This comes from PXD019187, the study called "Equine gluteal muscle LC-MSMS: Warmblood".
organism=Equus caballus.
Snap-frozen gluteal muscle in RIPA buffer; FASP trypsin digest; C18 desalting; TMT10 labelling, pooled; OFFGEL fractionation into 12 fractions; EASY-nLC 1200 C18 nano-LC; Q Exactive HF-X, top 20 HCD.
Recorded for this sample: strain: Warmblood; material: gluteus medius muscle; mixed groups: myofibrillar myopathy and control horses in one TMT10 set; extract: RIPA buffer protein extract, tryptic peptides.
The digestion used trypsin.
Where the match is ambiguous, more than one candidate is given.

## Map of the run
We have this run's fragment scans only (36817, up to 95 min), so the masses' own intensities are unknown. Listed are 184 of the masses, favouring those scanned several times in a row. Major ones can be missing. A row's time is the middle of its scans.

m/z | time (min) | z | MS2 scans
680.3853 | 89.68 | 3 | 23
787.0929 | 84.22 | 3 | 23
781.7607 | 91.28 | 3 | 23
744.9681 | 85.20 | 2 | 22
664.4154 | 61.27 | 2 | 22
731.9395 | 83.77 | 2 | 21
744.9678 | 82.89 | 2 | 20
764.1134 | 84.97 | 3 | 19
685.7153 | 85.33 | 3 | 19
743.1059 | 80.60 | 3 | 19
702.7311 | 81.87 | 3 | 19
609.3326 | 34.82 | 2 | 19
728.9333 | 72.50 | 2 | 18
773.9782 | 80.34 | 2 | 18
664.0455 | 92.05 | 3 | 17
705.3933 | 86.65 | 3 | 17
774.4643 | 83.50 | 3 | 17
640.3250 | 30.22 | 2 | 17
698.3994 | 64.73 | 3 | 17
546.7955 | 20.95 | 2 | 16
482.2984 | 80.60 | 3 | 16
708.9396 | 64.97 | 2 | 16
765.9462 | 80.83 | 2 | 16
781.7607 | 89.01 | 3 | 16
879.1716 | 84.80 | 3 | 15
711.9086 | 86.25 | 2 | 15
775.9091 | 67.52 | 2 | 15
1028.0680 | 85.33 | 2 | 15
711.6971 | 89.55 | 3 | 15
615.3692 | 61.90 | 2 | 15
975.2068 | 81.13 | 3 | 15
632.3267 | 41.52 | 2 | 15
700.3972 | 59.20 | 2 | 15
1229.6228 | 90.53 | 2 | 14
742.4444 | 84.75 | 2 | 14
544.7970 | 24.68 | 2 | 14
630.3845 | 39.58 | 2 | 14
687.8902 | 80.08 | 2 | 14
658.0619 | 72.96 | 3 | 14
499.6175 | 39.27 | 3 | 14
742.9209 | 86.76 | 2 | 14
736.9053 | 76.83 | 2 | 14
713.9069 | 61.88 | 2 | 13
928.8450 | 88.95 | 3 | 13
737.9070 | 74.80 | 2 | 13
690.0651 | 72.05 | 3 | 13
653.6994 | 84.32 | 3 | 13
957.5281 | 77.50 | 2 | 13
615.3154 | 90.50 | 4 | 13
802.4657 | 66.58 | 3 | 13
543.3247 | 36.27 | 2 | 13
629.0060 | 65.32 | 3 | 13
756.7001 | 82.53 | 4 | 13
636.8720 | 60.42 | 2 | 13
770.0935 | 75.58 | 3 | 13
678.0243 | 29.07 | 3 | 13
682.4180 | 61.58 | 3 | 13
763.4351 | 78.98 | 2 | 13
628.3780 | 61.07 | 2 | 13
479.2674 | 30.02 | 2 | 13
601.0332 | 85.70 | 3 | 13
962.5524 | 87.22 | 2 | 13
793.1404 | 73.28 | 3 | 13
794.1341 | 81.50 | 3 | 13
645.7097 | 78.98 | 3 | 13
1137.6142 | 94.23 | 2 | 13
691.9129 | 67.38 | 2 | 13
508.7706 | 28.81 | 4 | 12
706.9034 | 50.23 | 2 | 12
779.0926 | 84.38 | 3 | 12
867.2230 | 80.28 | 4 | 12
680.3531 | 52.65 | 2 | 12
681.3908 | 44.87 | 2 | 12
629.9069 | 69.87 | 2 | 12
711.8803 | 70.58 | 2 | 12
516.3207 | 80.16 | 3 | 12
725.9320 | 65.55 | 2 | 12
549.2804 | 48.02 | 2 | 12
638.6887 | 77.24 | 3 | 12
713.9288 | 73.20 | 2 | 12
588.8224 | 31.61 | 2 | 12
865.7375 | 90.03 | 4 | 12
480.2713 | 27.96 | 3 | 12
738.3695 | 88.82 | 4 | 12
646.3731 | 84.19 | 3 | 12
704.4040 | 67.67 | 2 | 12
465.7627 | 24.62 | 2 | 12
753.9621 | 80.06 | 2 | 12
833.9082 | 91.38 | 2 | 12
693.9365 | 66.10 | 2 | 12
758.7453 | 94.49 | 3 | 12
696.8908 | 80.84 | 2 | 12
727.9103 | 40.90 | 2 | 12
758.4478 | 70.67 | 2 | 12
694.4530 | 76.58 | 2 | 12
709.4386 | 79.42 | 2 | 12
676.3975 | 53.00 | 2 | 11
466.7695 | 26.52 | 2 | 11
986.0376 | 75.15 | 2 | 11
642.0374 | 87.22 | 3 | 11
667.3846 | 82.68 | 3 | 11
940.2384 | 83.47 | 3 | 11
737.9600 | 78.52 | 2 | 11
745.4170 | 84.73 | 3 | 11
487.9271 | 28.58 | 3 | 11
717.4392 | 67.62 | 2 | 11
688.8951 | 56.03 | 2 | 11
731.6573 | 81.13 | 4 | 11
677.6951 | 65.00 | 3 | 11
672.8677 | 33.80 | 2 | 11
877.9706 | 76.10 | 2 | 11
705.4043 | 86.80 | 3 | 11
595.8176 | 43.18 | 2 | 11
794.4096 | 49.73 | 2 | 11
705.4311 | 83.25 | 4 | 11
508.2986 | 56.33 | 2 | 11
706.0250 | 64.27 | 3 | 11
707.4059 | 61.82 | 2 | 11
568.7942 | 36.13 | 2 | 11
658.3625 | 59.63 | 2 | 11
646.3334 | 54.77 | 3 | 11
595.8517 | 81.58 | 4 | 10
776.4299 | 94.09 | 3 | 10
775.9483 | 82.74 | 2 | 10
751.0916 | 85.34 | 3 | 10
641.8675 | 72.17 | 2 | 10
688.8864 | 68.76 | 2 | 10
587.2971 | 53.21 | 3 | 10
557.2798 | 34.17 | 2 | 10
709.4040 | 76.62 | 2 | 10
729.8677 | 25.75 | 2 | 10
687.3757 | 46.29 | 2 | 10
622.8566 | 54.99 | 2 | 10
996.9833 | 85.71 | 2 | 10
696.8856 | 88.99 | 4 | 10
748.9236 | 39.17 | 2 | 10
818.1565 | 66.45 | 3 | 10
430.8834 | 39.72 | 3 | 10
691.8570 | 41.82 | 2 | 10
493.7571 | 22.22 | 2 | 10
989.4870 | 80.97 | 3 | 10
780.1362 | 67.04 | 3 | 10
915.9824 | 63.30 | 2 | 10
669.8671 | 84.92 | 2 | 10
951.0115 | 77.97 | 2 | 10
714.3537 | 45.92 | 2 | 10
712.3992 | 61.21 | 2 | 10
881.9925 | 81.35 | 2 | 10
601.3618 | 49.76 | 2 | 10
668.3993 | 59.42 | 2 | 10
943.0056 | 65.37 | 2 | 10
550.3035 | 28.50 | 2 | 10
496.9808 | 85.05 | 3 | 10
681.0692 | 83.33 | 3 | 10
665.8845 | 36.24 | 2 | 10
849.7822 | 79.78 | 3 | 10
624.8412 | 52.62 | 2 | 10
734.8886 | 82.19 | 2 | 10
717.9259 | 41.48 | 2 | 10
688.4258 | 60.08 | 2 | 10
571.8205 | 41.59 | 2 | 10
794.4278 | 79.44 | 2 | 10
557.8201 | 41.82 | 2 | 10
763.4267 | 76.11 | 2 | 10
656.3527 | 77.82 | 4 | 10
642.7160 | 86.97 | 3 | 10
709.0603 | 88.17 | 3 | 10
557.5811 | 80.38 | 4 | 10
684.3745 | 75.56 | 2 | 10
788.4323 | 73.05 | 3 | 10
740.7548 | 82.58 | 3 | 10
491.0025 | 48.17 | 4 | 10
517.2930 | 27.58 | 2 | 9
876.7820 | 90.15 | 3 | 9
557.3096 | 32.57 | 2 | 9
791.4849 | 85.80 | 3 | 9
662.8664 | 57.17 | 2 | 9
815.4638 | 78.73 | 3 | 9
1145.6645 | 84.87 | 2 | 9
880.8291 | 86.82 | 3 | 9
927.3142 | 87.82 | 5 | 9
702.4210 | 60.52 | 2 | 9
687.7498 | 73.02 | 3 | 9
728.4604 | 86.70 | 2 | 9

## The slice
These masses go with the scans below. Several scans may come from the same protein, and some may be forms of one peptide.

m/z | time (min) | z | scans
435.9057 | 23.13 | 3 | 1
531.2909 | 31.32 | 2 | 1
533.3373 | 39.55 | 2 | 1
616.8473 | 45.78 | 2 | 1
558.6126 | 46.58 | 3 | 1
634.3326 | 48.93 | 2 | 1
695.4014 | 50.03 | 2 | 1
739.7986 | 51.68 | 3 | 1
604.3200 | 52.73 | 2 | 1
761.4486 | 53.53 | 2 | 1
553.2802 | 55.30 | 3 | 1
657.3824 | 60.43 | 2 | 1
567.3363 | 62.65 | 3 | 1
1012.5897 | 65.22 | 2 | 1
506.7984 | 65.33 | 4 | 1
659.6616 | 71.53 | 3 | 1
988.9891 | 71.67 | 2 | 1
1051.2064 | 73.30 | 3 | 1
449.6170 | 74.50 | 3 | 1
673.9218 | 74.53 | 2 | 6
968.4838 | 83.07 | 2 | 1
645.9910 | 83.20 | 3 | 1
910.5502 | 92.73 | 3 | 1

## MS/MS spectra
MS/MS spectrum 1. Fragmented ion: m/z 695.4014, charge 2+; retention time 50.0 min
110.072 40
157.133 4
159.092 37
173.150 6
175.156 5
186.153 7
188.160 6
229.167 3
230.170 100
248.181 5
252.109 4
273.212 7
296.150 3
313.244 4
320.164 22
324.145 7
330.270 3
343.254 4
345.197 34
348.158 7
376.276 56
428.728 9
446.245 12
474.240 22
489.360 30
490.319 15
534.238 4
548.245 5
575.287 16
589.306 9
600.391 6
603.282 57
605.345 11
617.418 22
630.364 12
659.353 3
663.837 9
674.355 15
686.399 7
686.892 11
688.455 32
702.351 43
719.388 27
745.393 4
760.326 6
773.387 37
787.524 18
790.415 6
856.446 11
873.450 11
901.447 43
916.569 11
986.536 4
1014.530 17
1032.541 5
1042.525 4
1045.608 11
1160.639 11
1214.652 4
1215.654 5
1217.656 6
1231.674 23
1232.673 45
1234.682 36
Assigned peaks: 230.170: tag ion, 345.197: b1, 376.276: y1, 446.245: a2, 474.240: b2, 489.360: y2, 575.287: a3, 600.391: y3-NH3, 603.282: b3, 617.418: y3, 674.355: a4, 686.399: precursor-H2O++, 686.892: precursor-NH3++, 688.455: y4, 702.351: b4, 745.393: a5, 773.387: b5, 787.524: y5, 873.450: a6, 901.447: b6, 916.569: y6, 986.536: a7, 1014.530: b7, 1045.608: y7
Proposed peptides:
#1 [TMT6plex]-DEEVAQLK[TMT6plex] [0.99]

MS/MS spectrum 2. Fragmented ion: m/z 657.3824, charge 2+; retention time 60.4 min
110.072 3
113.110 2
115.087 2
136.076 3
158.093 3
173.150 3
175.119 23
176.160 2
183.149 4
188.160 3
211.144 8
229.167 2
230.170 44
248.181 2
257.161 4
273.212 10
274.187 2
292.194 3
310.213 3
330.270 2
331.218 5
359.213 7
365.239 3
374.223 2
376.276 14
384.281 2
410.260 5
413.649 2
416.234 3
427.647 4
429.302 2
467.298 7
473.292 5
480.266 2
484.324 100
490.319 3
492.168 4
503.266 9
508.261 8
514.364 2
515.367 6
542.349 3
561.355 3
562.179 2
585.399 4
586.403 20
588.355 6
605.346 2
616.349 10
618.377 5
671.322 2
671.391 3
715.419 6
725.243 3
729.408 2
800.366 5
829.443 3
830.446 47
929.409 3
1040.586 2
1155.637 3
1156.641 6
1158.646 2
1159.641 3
Assigned peaks: 158.093: y1-NH3, 175.119: y1, 183.149: internal PL-CO, 211.144: internal PL, 230.170: tag ion, 257.161: y2-NH3, 274.187: y2, 310.213: internal PLV, 331.218: a1, 359.213: b1, 416.234: b2, 467.298: y4-NH3, 484.324: y4, 503.266: b3, 588.355: a4, 616.349: b4, 715.419: b5, 830.446: b6, 1040.586: b8
Proposed peptides:
#1 [TMT6plex]-EGSIVDPLVR [0.99]

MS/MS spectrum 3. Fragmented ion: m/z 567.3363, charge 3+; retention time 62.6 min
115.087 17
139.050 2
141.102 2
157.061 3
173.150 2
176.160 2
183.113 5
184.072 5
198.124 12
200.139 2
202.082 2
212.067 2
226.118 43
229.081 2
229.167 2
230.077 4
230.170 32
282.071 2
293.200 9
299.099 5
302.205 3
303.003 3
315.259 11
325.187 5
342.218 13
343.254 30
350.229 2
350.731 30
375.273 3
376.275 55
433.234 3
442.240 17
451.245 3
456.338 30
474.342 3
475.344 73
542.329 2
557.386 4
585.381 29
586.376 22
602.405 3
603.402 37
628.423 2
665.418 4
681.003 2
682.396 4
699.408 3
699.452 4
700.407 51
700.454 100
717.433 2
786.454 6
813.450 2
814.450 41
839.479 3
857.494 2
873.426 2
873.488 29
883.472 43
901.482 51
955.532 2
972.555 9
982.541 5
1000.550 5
Assigned peaks: 184.072: internal NS-H2O, 198.124: internal PQ-CO, 202.082: internal NS, 226.118: internal PQ, 230.077: internal DN, 230.170: tag ion, 302.205: y3++, 315.259: a1, 325.187: internal VPQ, 342.218: y4-NH3++, 343.254: b1, 350.731: y4++, 376.275: y1, 456.338: b2, 475.344: y2, 557.386: a3, 585.381: b3, 586.376: y3-NH3, 603.402: y3, 682.396: b4-H2O, 700.407: b4, 700.454: y4, 786.454: a5, 814.450: b5, 873.488: a6, 883.472: b6-H2O, 901.482: b6, 972.555: a7, 982.541: b7-H2O, 1000.550: b7
Proposed peptides:
#1 [TMT6plex]-ILEDNSVPQVK[TMT6plex] [0.99]

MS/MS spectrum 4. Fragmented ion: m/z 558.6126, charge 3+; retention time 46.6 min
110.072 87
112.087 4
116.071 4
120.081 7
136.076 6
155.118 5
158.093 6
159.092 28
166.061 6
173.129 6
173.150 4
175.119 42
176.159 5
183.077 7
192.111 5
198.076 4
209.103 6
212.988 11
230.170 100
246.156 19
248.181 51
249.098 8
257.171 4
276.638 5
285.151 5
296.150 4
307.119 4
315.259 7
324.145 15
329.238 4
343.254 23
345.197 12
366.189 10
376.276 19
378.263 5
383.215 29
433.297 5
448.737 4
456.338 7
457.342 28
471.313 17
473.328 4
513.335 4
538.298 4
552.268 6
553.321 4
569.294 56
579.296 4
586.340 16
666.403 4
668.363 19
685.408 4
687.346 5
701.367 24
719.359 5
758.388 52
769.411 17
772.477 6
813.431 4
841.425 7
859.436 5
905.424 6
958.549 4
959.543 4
Assigned peaks: 110.072: immonium H, 112.087: immonium R-NH3, 158.093: y1-NH3, 159.092: immonium W, 175.119: y1, 192.111: y3++, 209.103: internal HA, 230.170: tag ion, 246.156: y2, 276.638: y4-NH3++, 285.151: y4++, 296.150: internal WH-CO, 315.259: a1, 324.145: internal WH, 343.254: b1, 366.189: y3-NH3, 383.215: y3, 471.313: b2, 552.268: y4-NH3, 569.294: y4, 586.340: b3, 668.363: y5, 701.367: b4, 758.388: b5, 769.411: y6, 841.425: b6-CH4SO, 905.424: b6
Proposed peptides:
#1 [TMT6plex]-LQDDGM[Oxidation]TVWHAR [0.99]

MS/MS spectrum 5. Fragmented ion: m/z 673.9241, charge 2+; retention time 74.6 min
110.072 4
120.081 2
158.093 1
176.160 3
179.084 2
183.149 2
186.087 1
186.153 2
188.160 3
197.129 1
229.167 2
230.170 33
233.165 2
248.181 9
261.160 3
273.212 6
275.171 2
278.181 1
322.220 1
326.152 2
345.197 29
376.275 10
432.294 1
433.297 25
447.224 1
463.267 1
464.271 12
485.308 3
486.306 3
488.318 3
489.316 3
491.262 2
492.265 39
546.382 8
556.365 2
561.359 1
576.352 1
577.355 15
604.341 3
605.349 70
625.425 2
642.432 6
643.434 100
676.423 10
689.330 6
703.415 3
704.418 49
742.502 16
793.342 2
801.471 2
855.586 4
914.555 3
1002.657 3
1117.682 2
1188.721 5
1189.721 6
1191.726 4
Assigned peaks: 120.081: immonium F, 197.129: internal VP, 230.170: tag ion, 233.165: internal FL-CO, 261.160: internal FL, 322.220: y4++, 345.197: b1, 376.275: y1, 433.297: y2, 464.271: a2, 492.265: b2, 546.382: y3, 577.355: a3, 605.349: b3, 625.425: y4-H2O, 643.434: y4, 676.423: a4, 704.418: b4, 742.502: y5, 801.471: b5, 855.586: y6, 914.555: b6, 1002.657: y7
Proposed peptides:
#1 [TMT6plex]-DFLVPIGK[TMT6plex] [0.99]

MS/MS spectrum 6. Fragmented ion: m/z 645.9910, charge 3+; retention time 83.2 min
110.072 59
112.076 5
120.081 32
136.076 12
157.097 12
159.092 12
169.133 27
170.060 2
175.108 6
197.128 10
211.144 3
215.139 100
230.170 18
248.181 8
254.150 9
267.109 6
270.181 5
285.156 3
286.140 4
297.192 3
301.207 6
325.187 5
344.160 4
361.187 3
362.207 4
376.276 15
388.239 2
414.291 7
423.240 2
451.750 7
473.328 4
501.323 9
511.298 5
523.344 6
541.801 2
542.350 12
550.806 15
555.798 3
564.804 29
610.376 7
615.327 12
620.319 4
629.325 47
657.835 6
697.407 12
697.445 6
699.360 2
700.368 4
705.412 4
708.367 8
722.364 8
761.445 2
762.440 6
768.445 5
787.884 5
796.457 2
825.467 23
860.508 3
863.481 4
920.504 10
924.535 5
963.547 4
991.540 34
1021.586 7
Assigned peaks: 110.072: immonium H, 120.081: immonium F, 136.076: immonium Y, 159.092: immonium W, 197.128: y2-H2O, 215.139: y2, 230.170: tag ion, 267.109: internal HE, 301.207: b1, 362.207: y3, 414.291: b2, 542.350: b3, 555.798: b9-H2O++, 564.804: b9++, 620.319: b10-H2O++, 629.325: b10++, 705.412: b4, 722.364: b11++, 762.440: b5, 787.884: b12++, 863.481: b6, 920.504: b7, 963.547: a8, 991.540: b8
Proposed peptides:
#1 [TMT6plex]-AIQYGTGAHEWMFPV [0.99]

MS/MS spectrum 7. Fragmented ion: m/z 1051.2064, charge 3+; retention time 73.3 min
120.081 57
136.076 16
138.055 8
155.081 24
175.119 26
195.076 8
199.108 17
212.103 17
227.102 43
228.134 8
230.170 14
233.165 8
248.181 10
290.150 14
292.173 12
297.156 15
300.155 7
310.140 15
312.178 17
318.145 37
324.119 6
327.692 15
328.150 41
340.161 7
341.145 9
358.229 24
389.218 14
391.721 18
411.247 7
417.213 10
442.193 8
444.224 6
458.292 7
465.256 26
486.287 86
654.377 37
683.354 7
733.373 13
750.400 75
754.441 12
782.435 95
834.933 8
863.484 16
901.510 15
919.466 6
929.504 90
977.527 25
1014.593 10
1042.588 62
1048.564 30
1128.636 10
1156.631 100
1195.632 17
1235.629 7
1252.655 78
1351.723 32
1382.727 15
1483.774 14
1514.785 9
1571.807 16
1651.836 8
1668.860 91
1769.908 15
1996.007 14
Assigned peaks: 120.081: immonium F, 136.076: immonium Y, 155.081: internal PG, 175.119: y1, 199.108: internal TP, 212.103: internal NP, 227.102: internal PE, 228.134: internal IN, 230.170: tag ion, 297.156: internal QPA, 310.140: internal PET-H2O, 312.178: y2, 318.145: internal PGY, 328.150: internal PET, 340.161: internal PNQ, 341.145: internal NPE, 358.229: b1, 389.218: internal QFI, 411.247: y3, 417.213: internal PGYV, 442.193: internal NPET, 444.224: internal PAQF, 458.292: a2, 486.287: b2, 654.377: b4, 733.373: y6-NH3, 750.400: y6, 754.441: a5, 782.435: b5, 834.933: y15++, 863.484: y7, 901.510: a6, 929.504: b6, 977.527: y8, 1014.593: a7, 1042.588: b7, 1048.564: y9, 1128.636: a8, 1156.631: b8, 1195.632: y10, 1252.655: y11, 1351.723: y12, 1382.727: b10, 1483.774: b11, 1514.785: y13, 1571.807: y14, 1651.836: y15-NH3, 1668.860: y15, 1769.908: y16, 1996.007: y18
Proposed peptides:
#1 [TMT6plex]-QQPAQFINPETPGYVGFANLPNQVHR [0.99]

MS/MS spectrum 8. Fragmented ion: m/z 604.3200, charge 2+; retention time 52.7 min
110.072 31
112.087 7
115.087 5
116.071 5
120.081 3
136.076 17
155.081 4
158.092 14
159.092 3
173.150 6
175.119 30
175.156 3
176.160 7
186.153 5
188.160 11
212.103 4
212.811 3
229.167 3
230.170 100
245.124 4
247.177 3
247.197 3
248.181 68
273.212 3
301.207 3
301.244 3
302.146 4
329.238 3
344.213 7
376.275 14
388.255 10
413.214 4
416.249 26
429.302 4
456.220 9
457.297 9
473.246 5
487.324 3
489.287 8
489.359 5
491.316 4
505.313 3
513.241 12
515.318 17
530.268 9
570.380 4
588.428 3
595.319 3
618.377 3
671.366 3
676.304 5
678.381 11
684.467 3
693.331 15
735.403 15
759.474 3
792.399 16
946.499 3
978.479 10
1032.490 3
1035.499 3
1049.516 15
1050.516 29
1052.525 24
Assigned peaks: 112.087: immonium R-NH3, 136.076: immonium Y, 158.092: y1-NH3, 159.092: immonium W, 175.119: y1, 212.103: internal GPG, 230.170: tag ion, 245.124: y2-NH3, 302.146: y3-NH3, 388.255: a1, 416.249: b1, 456.220: y5-NH3, 473.246: y5, 487.324: a2, 513.241: y6-NH3, 515.318: b2, 530.268: y6, 595.319: precursor-H2O++, 676.304: y7-NH3, 678.381: b3, 693.331: y7, 735.403: b4, 792.399: y8, 946.499: b7
Proposed peptides:
#1 [TMT6plex]-WVYGPGGSR [0.99]

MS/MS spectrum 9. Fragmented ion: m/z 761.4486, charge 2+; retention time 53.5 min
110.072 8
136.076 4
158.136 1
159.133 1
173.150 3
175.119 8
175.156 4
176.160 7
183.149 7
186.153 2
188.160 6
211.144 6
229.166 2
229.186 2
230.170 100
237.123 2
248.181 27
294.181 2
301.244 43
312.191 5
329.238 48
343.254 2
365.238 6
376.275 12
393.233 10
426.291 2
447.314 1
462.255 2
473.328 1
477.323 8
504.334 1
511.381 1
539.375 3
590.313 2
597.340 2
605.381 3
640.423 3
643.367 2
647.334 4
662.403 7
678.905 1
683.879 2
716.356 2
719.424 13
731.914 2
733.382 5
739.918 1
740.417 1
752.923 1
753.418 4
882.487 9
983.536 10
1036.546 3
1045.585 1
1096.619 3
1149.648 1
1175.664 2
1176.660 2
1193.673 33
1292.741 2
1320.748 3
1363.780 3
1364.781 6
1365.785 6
Assigned peaks: 136.076: immonium Y, 183.149: internal PL-CO, 211.144: internal PL, 230.170: tag ion, 294.181: internal PLT-H2O, 301.244: a1, 312.191: internal PLT, 329.238: b1, 376.275: y1, 426.291: b2, 477.323: y2, 511.381: a3, 539.375: b3, 597.340: y9++, 605.381: y3, 640.423: b4, 662.403: y4, 719.424: y5, 882.487: y6, 983.536: y7, 1045.585: b8, 1096.619: y8, 1175.664: y9-H2O, 1176.660: y9-H2O 13C, 1193.673: y9
Proposed peptides:
#1 [TMT6plex]-VPLTYGGQTK[TMT6plex] [0.99]

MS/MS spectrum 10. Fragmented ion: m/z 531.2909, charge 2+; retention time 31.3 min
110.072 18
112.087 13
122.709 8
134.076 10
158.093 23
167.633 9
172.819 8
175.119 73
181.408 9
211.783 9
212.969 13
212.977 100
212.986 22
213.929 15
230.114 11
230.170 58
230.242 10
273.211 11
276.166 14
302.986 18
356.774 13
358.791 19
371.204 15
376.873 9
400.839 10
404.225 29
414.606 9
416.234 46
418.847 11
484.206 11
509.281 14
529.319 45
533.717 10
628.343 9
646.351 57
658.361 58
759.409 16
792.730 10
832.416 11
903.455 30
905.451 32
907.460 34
Assigned peaks: 112.087: immonium R-NH3, 158.093: y1-NH3, 175.119: y1, 230.170: tag ion, 273.211: a1, 404.225: y3, 416.234: b2, 529.319: b3, 628.343: y5-H2O, 646.351: y5, 658.361: b4, 759.409: b5
Proposed peptides:
#1 [TMT6plex]-ADLETQR [0.99]

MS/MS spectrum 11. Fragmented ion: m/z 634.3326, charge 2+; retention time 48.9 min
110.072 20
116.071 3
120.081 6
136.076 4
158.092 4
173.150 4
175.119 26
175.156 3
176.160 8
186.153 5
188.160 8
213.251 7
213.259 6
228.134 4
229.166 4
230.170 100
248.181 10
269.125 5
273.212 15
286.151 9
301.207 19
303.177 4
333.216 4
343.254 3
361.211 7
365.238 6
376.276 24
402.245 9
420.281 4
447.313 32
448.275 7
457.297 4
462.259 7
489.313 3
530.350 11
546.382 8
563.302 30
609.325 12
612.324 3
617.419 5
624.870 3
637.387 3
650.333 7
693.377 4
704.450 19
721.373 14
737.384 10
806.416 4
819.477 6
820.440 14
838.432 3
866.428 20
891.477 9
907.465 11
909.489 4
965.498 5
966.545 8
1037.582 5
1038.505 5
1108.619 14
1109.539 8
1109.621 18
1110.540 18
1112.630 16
Assigned peaks: 120.081: immonium F, 158.092: y1-NH3, 175.119: y1, 230.170: tag ion, 286.151: y2-NH3, 303.177: y2, 333.216: a1, 361.211: b1, 402.245: y3, 462.259: b2, 609.325: b3, 737.384: b4, 806.416: y6, 838.432: a5, 866.428: b5, 907.465: y7, 965.498: b6
Proposed peptides:
#1 [TMT6plex]-MTFQEVQR [0.99]
Probably mixed in: [TMT6plex]-AFDSAVAK[TMT6plex]/2 at m/z 633.87, with 376.276: y1, 447.313: y2, 448.275: b2, 546.382: y3, 563.302: b3, 617.419: y4, 650.333: b4, 704.450: y5, 721.373: b5, 819.477: y6, 820.440: b6, 891.477: b7, 966.545: y7

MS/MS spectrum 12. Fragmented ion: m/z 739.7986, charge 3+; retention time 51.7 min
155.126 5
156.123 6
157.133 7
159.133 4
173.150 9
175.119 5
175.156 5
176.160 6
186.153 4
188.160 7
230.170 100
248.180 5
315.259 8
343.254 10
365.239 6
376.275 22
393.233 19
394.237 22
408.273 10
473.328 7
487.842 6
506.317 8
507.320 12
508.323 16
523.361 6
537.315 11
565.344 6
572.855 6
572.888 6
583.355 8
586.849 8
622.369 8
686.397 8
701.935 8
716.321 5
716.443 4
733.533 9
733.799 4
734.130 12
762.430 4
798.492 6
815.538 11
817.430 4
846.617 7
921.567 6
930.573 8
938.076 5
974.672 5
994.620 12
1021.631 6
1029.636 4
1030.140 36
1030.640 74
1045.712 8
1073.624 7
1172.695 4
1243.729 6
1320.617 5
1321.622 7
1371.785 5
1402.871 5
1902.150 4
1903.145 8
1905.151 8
Assigned peaks: 230.170: tag ion, 315.259: a1, 343.254: b1, 376.275: y1, 408.273: b3++, 487.842: y4++, 523.361: y5++, 537.315: b5++, 586.849: b6++, 622.369: b7++, 686.397: b8++, 701.935: y8++, 733.533: y2, 733.799: precursor-H2O+++, 734.130: precursor-NH3+++, 815.538: b3, 846.617: y3, 921.567: b10++, 938.076: y10++, 974.672: y4, 1045.712: y5, 1073.624: b5, 1172.695: b6, 1243.729: b7, 1371.785: b8, 1402.871: y8
Proposed peptides:
#1 [TMT6plex]-LK[TMT6plex]DEEVAQLK[TMT6plex]K[TMT6plex] [0.99]

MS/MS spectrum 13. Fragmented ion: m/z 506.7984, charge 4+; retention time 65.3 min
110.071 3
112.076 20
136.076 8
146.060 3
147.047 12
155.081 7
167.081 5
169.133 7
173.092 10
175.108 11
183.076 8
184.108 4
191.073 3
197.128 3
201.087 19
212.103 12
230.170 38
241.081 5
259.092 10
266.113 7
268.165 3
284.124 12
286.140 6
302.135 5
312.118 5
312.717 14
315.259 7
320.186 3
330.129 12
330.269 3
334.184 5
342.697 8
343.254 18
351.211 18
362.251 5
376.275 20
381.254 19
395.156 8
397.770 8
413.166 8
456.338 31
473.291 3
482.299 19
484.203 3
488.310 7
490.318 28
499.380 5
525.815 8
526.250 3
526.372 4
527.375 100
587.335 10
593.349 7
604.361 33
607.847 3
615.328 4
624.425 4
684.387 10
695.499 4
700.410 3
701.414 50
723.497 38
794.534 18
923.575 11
Assigned peaks: 155.081: internal AT-H2O, 169.133: internal PV-CO, 173.092: internal AT, 183.076: internal AE-H2O, 184.108: internal PN-CO, 197.128: internal PV, 201.087: internal AE, 212.103: internal PN, 230.170: tag ion, 241.081: internal EE-H2O, 259.092: internal EE, 268.165: internal APV, 284.124: internal EAT-H2O, 302.135: internal EAT, 312.118: internal AEE-H2O, 315.259: a1, 330.129: internal AEE, 342.697: y4-NH3++, 343.254: b1, 351.211: y4++, 376.275: y1, 381.254: internal IAPV, 456.338: b2, 473.291: y2-NH3, 490.318: y2, 499.380: a3, 526.250: internal PVAEE, 527.375: b3, 587.335: y3-NH3, 604.361: y3, 624.425: b4, 684.387: y4-NH3, 695.499: a5, 701.414: y4, 723.497: b5, 794.534: b6, 923.575: b7
Proposed peptides:
#1 [TMT6plex]-LIAPVAEEATVPNNK[TMT6plex] [0.99]

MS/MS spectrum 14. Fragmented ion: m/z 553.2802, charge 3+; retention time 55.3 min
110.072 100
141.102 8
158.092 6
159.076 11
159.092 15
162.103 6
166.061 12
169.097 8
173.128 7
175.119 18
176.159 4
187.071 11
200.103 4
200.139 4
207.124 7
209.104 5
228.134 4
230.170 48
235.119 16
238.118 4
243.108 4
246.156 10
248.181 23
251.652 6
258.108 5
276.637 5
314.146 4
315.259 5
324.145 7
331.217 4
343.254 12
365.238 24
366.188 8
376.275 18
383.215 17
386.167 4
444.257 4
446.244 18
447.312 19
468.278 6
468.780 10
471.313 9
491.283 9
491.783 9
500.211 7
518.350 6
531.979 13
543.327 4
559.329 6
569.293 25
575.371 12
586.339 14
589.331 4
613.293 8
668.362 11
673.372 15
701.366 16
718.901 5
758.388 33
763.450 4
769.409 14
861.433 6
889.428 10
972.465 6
Against scan 4, this peptide measures about 16.00 Da lighter. Shared peaks include scan 4's b4, b5, y1, y2, y3, y4, y5 and y6. Moved by the same mass: scan 4's b6 to 889.428.
Assigned peaks: 110.072: immonium H, 158.092: y1-NH3, 159.092: immonium W, 175.119: y1, 209.104: internal HA, 230.170: tag ion, 246.156: y2, 276.637: y4-NH3++, 315.259: a1, 324.145: internal WH, 343.254: b1, 366.188: y3-NH3, 383.215: y3, 471.313: b2, 569.293: y4, 586.339: b3, 668.362: y5, 673.372: a4, 701.366: b4, 758.388: b5, 769.409: y6, 861.433: a6, 889.428: b6, 972.465: b7-H2O
Proposed peptides:
#1 [TMT6plex]-LQDDGMTVWHAR [0.99]

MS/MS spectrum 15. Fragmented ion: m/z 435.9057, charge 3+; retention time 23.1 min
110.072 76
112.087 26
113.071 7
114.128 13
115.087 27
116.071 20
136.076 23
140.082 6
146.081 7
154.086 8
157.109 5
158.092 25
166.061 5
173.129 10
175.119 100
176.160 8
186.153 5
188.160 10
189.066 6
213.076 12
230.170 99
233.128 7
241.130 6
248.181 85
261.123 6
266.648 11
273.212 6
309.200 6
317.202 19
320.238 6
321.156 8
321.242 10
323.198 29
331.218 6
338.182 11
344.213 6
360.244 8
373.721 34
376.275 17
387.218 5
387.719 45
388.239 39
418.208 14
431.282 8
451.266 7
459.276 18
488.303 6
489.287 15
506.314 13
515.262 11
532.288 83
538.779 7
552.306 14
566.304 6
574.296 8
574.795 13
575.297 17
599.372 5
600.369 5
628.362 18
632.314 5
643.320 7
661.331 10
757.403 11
Assigned peaks: 112.087: immonium R-NH3, 136.076: immonium Y, 157.109: y1-H2O, 158.092: y1-NH3, 175.119: y1, 230.170: tag ion, 233.128: internal PY-CO, 261.123: internal PY, 266.648: y4++, 317.202: b1, 321.156: y2-NH3, 323.198: b4++, 338.182: y2, 360.244: a2, 387.719: b5++, 388.239: b2, 418.208: y3-NH3, 489.287: b3, 515.262: y4-NH3, 532.288: y4, 566.304: b8++, 628.362: b4-NH3, 643.320: y5-H2O, 661.331: y5, 757.403: b5-NH3
Proposed peptides:
#1 [TMT6plex]-SATREPPYR [0.99]

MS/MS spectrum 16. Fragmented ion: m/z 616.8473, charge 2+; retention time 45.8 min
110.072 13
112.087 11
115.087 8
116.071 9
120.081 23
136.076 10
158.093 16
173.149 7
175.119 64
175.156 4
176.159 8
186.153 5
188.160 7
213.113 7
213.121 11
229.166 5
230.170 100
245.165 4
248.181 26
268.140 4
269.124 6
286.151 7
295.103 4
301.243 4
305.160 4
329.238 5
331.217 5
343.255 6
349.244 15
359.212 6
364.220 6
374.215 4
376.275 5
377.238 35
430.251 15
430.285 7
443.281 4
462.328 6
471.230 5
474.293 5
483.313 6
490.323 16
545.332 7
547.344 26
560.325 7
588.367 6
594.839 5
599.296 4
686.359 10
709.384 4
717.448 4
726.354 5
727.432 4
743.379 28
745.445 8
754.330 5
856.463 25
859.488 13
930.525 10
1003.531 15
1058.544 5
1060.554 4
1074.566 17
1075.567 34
Assigned peaks: 112.087: immonium R-NH3, 120.081: immonium F, 158.093: y1-NH3, 175.119: y1, 230.170: tag ion, 286.151: y2-NH3, 349.244: a1, 374.215: y3, 377.238: b1, 462.328: a2, 471.230: y4-NH3, 490.323: b2, 547.344: b3, 686.359: y6, 717.448: a5, 726.354: y7-NH3, 727.432: b5-H2O, 743.379: y7, 745.445: b5, 856.463: y8, 859.488: b6, 930.525: b7
Proposed peptides:
#1 [TMT6plex]-FLGPTNAQR [0.99]

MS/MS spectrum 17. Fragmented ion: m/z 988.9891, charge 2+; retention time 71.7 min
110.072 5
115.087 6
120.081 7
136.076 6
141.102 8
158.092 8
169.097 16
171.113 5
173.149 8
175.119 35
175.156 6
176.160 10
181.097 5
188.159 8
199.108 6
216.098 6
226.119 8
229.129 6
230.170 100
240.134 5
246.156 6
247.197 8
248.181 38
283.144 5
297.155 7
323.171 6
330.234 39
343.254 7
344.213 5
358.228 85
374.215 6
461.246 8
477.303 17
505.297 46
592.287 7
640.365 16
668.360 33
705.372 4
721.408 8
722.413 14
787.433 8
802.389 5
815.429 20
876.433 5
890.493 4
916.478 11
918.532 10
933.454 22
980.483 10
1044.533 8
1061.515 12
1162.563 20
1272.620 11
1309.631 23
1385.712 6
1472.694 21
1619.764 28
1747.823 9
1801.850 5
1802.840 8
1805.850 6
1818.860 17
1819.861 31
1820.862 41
Assigned peaks: 120.081: immonium F, 136.076: immonium Y, 158.092: y1-NH3, 175.119: y1, 216.098: internal SQ, 229.129: y2-NH3, 230.170: tag ion, 246.156: y2, 330.234: a1, 358.228: b1, 374.215: y3, 461.246: y4, 477.303: a2, 505.297: b2, 592.287: y5, 640.365: a3, 668.360: b3, 705.372: y6, 787.433: a4, 802.389: y7-NH3, 815.429: b4, 876.433: y8, 916.478: b5, 933.454: y9, 980.483: precursor-NH3++, 1044.533: b6, 1061.515: y10, 1162.563: y11, 1272.620: b9, 1309.631: y12, 1385.712: b10, 1472.694: y13, 1619.764: y14
Proposed peptides:
#1 [TMT6plex]-QFYFTQGGNLMSQAR [0.99]

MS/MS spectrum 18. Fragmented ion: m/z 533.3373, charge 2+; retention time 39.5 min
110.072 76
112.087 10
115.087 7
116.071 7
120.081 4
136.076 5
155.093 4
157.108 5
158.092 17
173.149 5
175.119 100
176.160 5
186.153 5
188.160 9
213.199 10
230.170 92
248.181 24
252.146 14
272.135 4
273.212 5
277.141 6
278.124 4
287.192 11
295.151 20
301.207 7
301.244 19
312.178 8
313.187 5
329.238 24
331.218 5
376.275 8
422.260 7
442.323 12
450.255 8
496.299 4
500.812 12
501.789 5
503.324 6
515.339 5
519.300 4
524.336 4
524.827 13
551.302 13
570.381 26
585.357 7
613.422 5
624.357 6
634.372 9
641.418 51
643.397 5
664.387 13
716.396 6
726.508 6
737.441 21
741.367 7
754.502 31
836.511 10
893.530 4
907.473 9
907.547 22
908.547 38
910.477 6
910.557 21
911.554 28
Assigned peaks: 110.072: immonium H, 112.087: immonium R-NH3, 157.108: y1-H2O, 158.092: y1-NH3, 175.119: y1, 230.170: tag ion, 295.151: y2-NH3, 301.244: a1, 312.178: y2, 313.187: internal LQA, 329.238: b1, 442.323: b2, 496.299: y4, 524.336: precursor-H2O++, 524.827: precursor-NH3++, 570.381: b3, 613.422: a4, 624.357: y5, 641.418: b4, 726.508: a5, 737.441: y6, 754.502: b5
Proposed peptides:
#1 [TMT6plex]-VLQAIHR [0.99]

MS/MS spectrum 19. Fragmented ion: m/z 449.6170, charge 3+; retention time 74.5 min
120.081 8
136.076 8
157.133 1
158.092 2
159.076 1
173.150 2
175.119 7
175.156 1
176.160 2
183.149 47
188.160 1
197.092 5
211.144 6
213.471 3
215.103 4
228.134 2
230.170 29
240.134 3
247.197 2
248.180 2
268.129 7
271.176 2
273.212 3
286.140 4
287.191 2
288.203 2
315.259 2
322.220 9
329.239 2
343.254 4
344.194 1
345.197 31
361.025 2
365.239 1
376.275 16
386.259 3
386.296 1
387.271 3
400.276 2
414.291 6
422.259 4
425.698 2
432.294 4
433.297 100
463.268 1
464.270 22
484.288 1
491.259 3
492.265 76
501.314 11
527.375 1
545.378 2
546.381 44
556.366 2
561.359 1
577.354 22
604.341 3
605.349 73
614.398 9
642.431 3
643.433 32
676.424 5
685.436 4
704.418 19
Same neutral mass as scan 5, in a different charge state and at about the same time. The peaks in common include that scan's b2, b3, b4, y1, y2, y3, y4 and y4++.
Assigned peaks: 120.081: immonium F, 183.149: internal PI-CO, 211.144: internal PI, 230.170: tag ion, 322.220: y4++, 345.197: b1, 376.275: y1, 433.297: y2, 464.270: a2, 492.265: b2, 546.381: y3, 577.354: a3, 605.349: b3, 643.433: y4, 676.424: a4, 704.418: b4
Proposed peptides:
#1 [TMT6plex]-DFLVPIGK[TMT6plex] [0.99]

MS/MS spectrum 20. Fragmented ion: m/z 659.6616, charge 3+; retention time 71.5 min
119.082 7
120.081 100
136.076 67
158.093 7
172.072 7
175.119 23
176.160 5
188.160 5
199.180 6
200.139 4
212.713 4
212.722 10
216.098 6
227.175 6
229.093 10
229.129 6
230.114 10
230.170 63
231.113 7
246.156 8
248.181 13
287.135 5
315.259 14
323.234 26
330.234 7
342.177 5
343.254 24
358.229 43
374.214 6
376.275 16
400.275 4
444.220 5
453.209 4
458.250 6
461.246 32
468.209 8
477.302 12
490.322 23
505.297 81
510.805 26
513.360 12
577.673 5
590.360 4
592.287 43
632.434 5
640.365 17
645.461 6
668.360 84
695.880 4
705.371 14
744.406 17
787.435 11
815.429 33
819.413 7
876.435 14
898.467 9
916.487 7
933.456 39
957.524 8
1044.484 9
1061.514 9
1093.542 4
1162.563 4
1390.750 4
The same neutral mass as scan 17, at another charge and at about the same time. Recurring here: scan 17's y3, y4, y5, y6, y8, y9, y10 and y11.
Assigned peaks: 120.081: immonium F, 136.076: immonium Y, 158.093: y1-NH3, 172.072: internal GN, 175.119: y1, 216.098: internal SQ, 229.093: internal GGN, 229.129: y2-NH3, 230.114: internal TQ, 230.170: tag ion, 246.156: y2, 287.135: internal TQG, 330.234: a1, 342.177: internal GGNL, 358.229: b1, 374.214: y3, 444.220: y4-NH3, 461.246: y4, 477.302: a2, 505.297: b2, 592.287: y5, 640.365: a3, 668.360: b3, 705.371: y6, 787.435: a4, 815.429: b4, 819.413: y7, 876.435: y8, 898.467: b5-H2O, 933.456: y9, 1044.484: y10-NH3, 1061.514: y10, 1162.563: y11
Proposed peptides:
#1 [TMT6plex]-QFYFTQGGNLMSQAR [0.99]

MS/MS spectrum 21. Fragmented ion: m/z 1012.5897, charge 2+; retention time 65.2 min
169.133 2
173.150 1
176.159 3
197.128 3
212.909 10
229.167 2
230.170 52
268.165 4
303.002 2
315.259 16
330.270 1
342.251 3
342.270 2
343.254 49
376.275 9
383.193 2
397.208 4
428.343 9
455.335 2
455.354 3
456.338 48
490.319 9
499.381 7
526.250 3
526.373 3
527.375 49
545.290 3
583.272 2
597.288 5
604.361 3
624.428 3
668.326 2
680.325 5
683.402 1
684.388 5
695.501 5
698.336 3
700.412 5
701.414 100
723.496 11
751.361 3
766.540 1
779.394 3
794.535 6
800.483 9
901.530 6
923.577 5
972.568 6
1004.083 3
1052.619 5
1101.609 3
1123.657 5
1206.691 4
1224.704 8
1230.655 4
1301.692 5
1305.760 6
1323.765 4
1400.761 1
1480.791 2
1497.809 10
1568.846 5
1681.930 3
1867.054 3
The same neutral mass as scan 13, at another charge and at about the same time. Recurring here: that scan's b4, b5, b6, b7, y1, y2, y3 and y4.
Assigned peaks: 169.133: internal PV-CO, 197.128: internal PV, 230.170: tag ion, 268.165: internal APV, 315.259: a1, 343.254: b1, 376.275: y1, 397.208: internal PVAE, 428.343: a2, 456.338: b2, 490.319: y2, 499.381: a3, 526.250: internal PVAEE, 527.375: b3, 597.288: internal PVAEEA, 604.361: y3, 624.428: b4, 683.402: y4-H2O, 684.388: y4-NH3, 695.501: a5, 701.414: y4, 723.496: b5, 766.540: a6, 794.535: b6, 800.483: y5, 901.530: y6, 923.577: b7, 972.568: y7, 1004.083: precursor-NH3++, 1052.619: b8, 1101.609: y8, 1123.657: b9, 1206.691: b10-H2O, 1224.704: b10, 1230.655: y9, 1301.692: y10, 1305.760: b11-H2O, 1323.765: b11, 1400.761: y11, 1480.791: y12-NH3, 1497.809: y12, 1568.846: y13, 1681.930: y14
Proposed peptides:
#1 [TMT6plex]-LIAPVAEEATVPNNK[TMT6plex] [0.99]

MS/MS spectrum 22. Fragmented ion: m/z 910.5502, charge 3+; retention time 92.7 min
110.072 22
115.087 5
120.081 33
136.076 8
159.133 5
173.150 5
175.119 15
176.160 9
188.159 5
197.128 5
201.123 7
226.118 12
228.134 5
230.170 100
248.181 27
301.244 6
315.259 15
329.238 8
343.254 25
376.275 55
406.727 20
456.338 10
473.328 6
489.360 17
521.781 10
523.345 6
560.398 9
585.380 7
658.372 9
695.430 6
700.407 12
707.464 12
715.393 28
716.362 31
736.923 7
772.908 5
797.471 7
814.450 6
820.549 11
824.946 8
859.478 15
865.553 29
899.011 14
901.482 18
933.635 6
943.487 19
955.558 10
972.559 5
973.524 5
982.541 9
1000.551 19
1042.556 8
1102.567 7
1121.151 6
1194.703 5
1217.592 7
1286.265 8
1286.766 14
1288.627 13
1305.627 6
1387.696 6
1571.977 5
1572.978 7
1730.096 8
Relative to scan 3, this peptide measures about 1029.64 Da heavier. Recurring here: that scan's b1, b2, b3, b4, b5, b6, b7 and y1. Moved by the same mass, divided by the ion's charge: scan 3's y4 to 1730.096 (y11 here), y4++ to 865.553 (y11++ here).
Assigned peaks: 120.081: immonium F, 230.170: tag ion, 315.259: a1, 343.254: b1, 376.275: y1, 456.338: b2, 489.360: y2, 560.398: y3, 585.380: b3, 700.407: b4, 707.464: y4, 797.471: internal PQVK[TMT6plex]D, 814.450: b5, 820.549: y5, 865.553: y11++, 899.011: b12++, 901.482: b6, 933.635: y6, 955.558: b13++, 972.559: a7, 982.541: b7-H2O, 1000.551: b7, 1121.151: b16++, 1730.096: y11
Proposed peptides:
#1 [TMT6plex]-ILEDNSVPQVK[TMT6plex]DIIFAIK[TMT6plex] [0.99]

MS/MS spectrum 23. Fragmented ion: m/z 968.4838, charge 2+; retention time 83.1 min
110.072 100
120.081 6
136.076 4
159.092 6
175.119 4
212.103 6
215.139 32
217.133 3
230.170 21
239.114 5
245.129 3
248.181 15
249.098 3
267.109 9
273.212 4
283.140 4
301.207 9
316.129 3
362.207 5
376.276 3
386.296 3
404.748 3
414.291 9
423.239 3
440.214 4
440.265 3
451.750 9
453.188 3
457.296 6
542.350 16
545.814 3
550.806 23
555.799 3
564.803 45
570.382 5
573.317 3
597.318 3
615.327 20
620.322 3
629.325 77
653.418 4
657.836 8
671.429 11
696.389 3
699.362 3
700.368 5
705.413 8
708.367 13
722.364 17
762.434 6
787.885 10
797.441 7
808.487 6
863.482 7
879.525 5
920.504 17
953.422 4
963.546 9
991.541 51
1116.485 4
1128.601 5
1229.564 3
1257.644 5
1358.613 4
The same neutral mass as scan 6, at another charge and at about the same time. Recurring here: scan 6's b7, b8, b9++, b10++, b11++, b12++, y2 and y3.
Assigned peaks: 110.072: immonium H, 120.081: immonium F, 136.076: immonium Y, 159.092: immonium W, 215.139: y2, 217.133: internal FP-CO, 230.170: tag ion, 239.114: internal HE-CO, 245.129: internal FP, 249.098: internal HE-H2O, 267.109: internal HE, 273.212: a1, 301.207: b1, 316.129: internal EW, 362.207: y3, 386.296: a2, 414.291: b2, 453.188: internal HEW, 542.350: b3, 555.799: b9-H2O++, 564.803: b9++, 620.322: b10-H2O++, 629.325: b10++, 705.413: b4, 722.364: b11++, 762.434: b5, 787.885: b12++, 863.482: b6, 920.504: b7, 963.546: a8, 991.541: b8, 1128.601: b9, 1257.644: b10
Proposed peptides:
#1 [TMT6plex]-AIQYGTGAHEWMFPV [0.99]
Probably mixed in: [TMT6plex]-NIITHAPNLDNIELYWNSYNNR/3 at m/z 968.49, with 175.119: y1, 457.296: b2, 570.382: b3, 671.429: b4, 808.487: b5, 879.525: b6, 953.422: y7, 1116.485: y8, 1229.564: y9, 1358.613: y10

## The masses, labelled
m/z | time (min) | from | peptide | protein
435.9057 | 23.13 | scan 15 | [TMT6plex]-SATREPPYR | MATR3
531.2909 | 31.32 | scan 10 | [TMT6plex]-ADLETQR | RRAS
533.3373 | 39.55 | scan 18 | [TMT6plex]-VLQAIHR | RTN2
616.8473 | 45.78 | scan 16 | [TMT6plex]-FLGPTNAQR | MFN1
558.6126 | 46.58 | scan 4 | [TMT6plex]-LQDDGM[Oxidation]TVWHAR | PLCD4
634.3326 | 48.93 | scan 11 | [TMT6plex]-MTFQEVQR | PLCD4
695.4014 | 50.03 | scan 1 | [TMT6plex]-DEEVAQLK[TMT6plex] | LDHB
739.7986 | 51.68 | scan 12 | [TMT6plex]-LK[TMT6plex]DEEVAQLK[TMT6plex]K[TMT6plex] | LDHB
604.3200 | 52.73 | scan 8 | [TMT6plex]-WVYGPGGSR | DCTN3
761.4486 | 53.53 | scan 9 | [TMT6plex]-VPLTYGGQTK[TMT6plex] | Joining chain of multimeric IgA and IgM (A0A9L0RV55)
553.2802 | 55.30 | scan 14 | [TMT6plex]-LQDDGMTVWHAR | PLCD4
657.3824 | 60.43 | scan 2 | [TMT6plex]-EGSIVDPLVR | PLCD4
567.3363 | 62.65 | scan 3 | [TMT6plex]-ILEDNSVPQVK[TMT6plex] | PDHB
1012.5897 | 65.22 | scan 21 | [TMT6plex]-LIAPVAEEATVPNNK[TMT6plex] | LDHB
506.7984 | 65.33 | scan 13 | [TMT6plex]-LIAPVAEEATVPNNK[TMT6plex] | LDHB
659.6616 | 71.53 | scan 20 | [TMT6plex]-QFYFTQGGNLMSQAR | APPL1
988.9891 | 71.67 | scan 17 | [TMT6plex]-QFYFTQGGNLMSQAR | APPL1
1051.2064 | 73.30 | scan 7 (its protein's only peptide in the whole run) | [TMT6plex]-QQPAQFINPETPGYVGFANLPNQVHR | SEPTIN2 (rests on one peptide)
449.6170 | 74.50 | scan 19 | [TMT6plex]-DFLVPIGK[TMT6plex] | PDHB
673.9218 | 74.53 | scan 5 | [TMT6plex]-DFLVPIGK[TMT6plex] | PDHB
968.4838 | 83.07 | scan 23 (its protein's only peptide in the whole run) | [TMT6plex]-AIQYGTGAHEWMFPV | BCAT2 (rests on one peptide)
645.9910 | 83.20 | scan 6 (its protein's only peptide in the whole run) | [TMT6plex]-AIQYGTGAHEWMFPV | BCAT2 (rests on one peptide)
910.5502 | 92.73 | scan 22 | [TMT6plex]-ILEDNSVPQVK[TMT6plex]DIIFAIK[TMT6plex] | PDHB

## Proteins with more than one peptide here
- Scans 1, 12, 13 and 21: 3 peptides of L-lactate dehydrogenase (LDHB, A0A3Q2LJK9). These scans cover residues 65-79 and 365-375 of its 390 residues.
- Scans 2, 4, 11 and 14: 3 peptides of Phosphoinositide phospholipase C (PLCD4, F6QD71). These scans cover residues 40-51, 156-163 and 687-696 of its 802 residues.
- Scans 3, 5, 19 and 22: 3 peptides of Pyruvate dehydrogenase E1 component subunit beta (PDHB, A0A9L0THY9). These scans cover residues 218-225 and 335-352 of its 357 residues.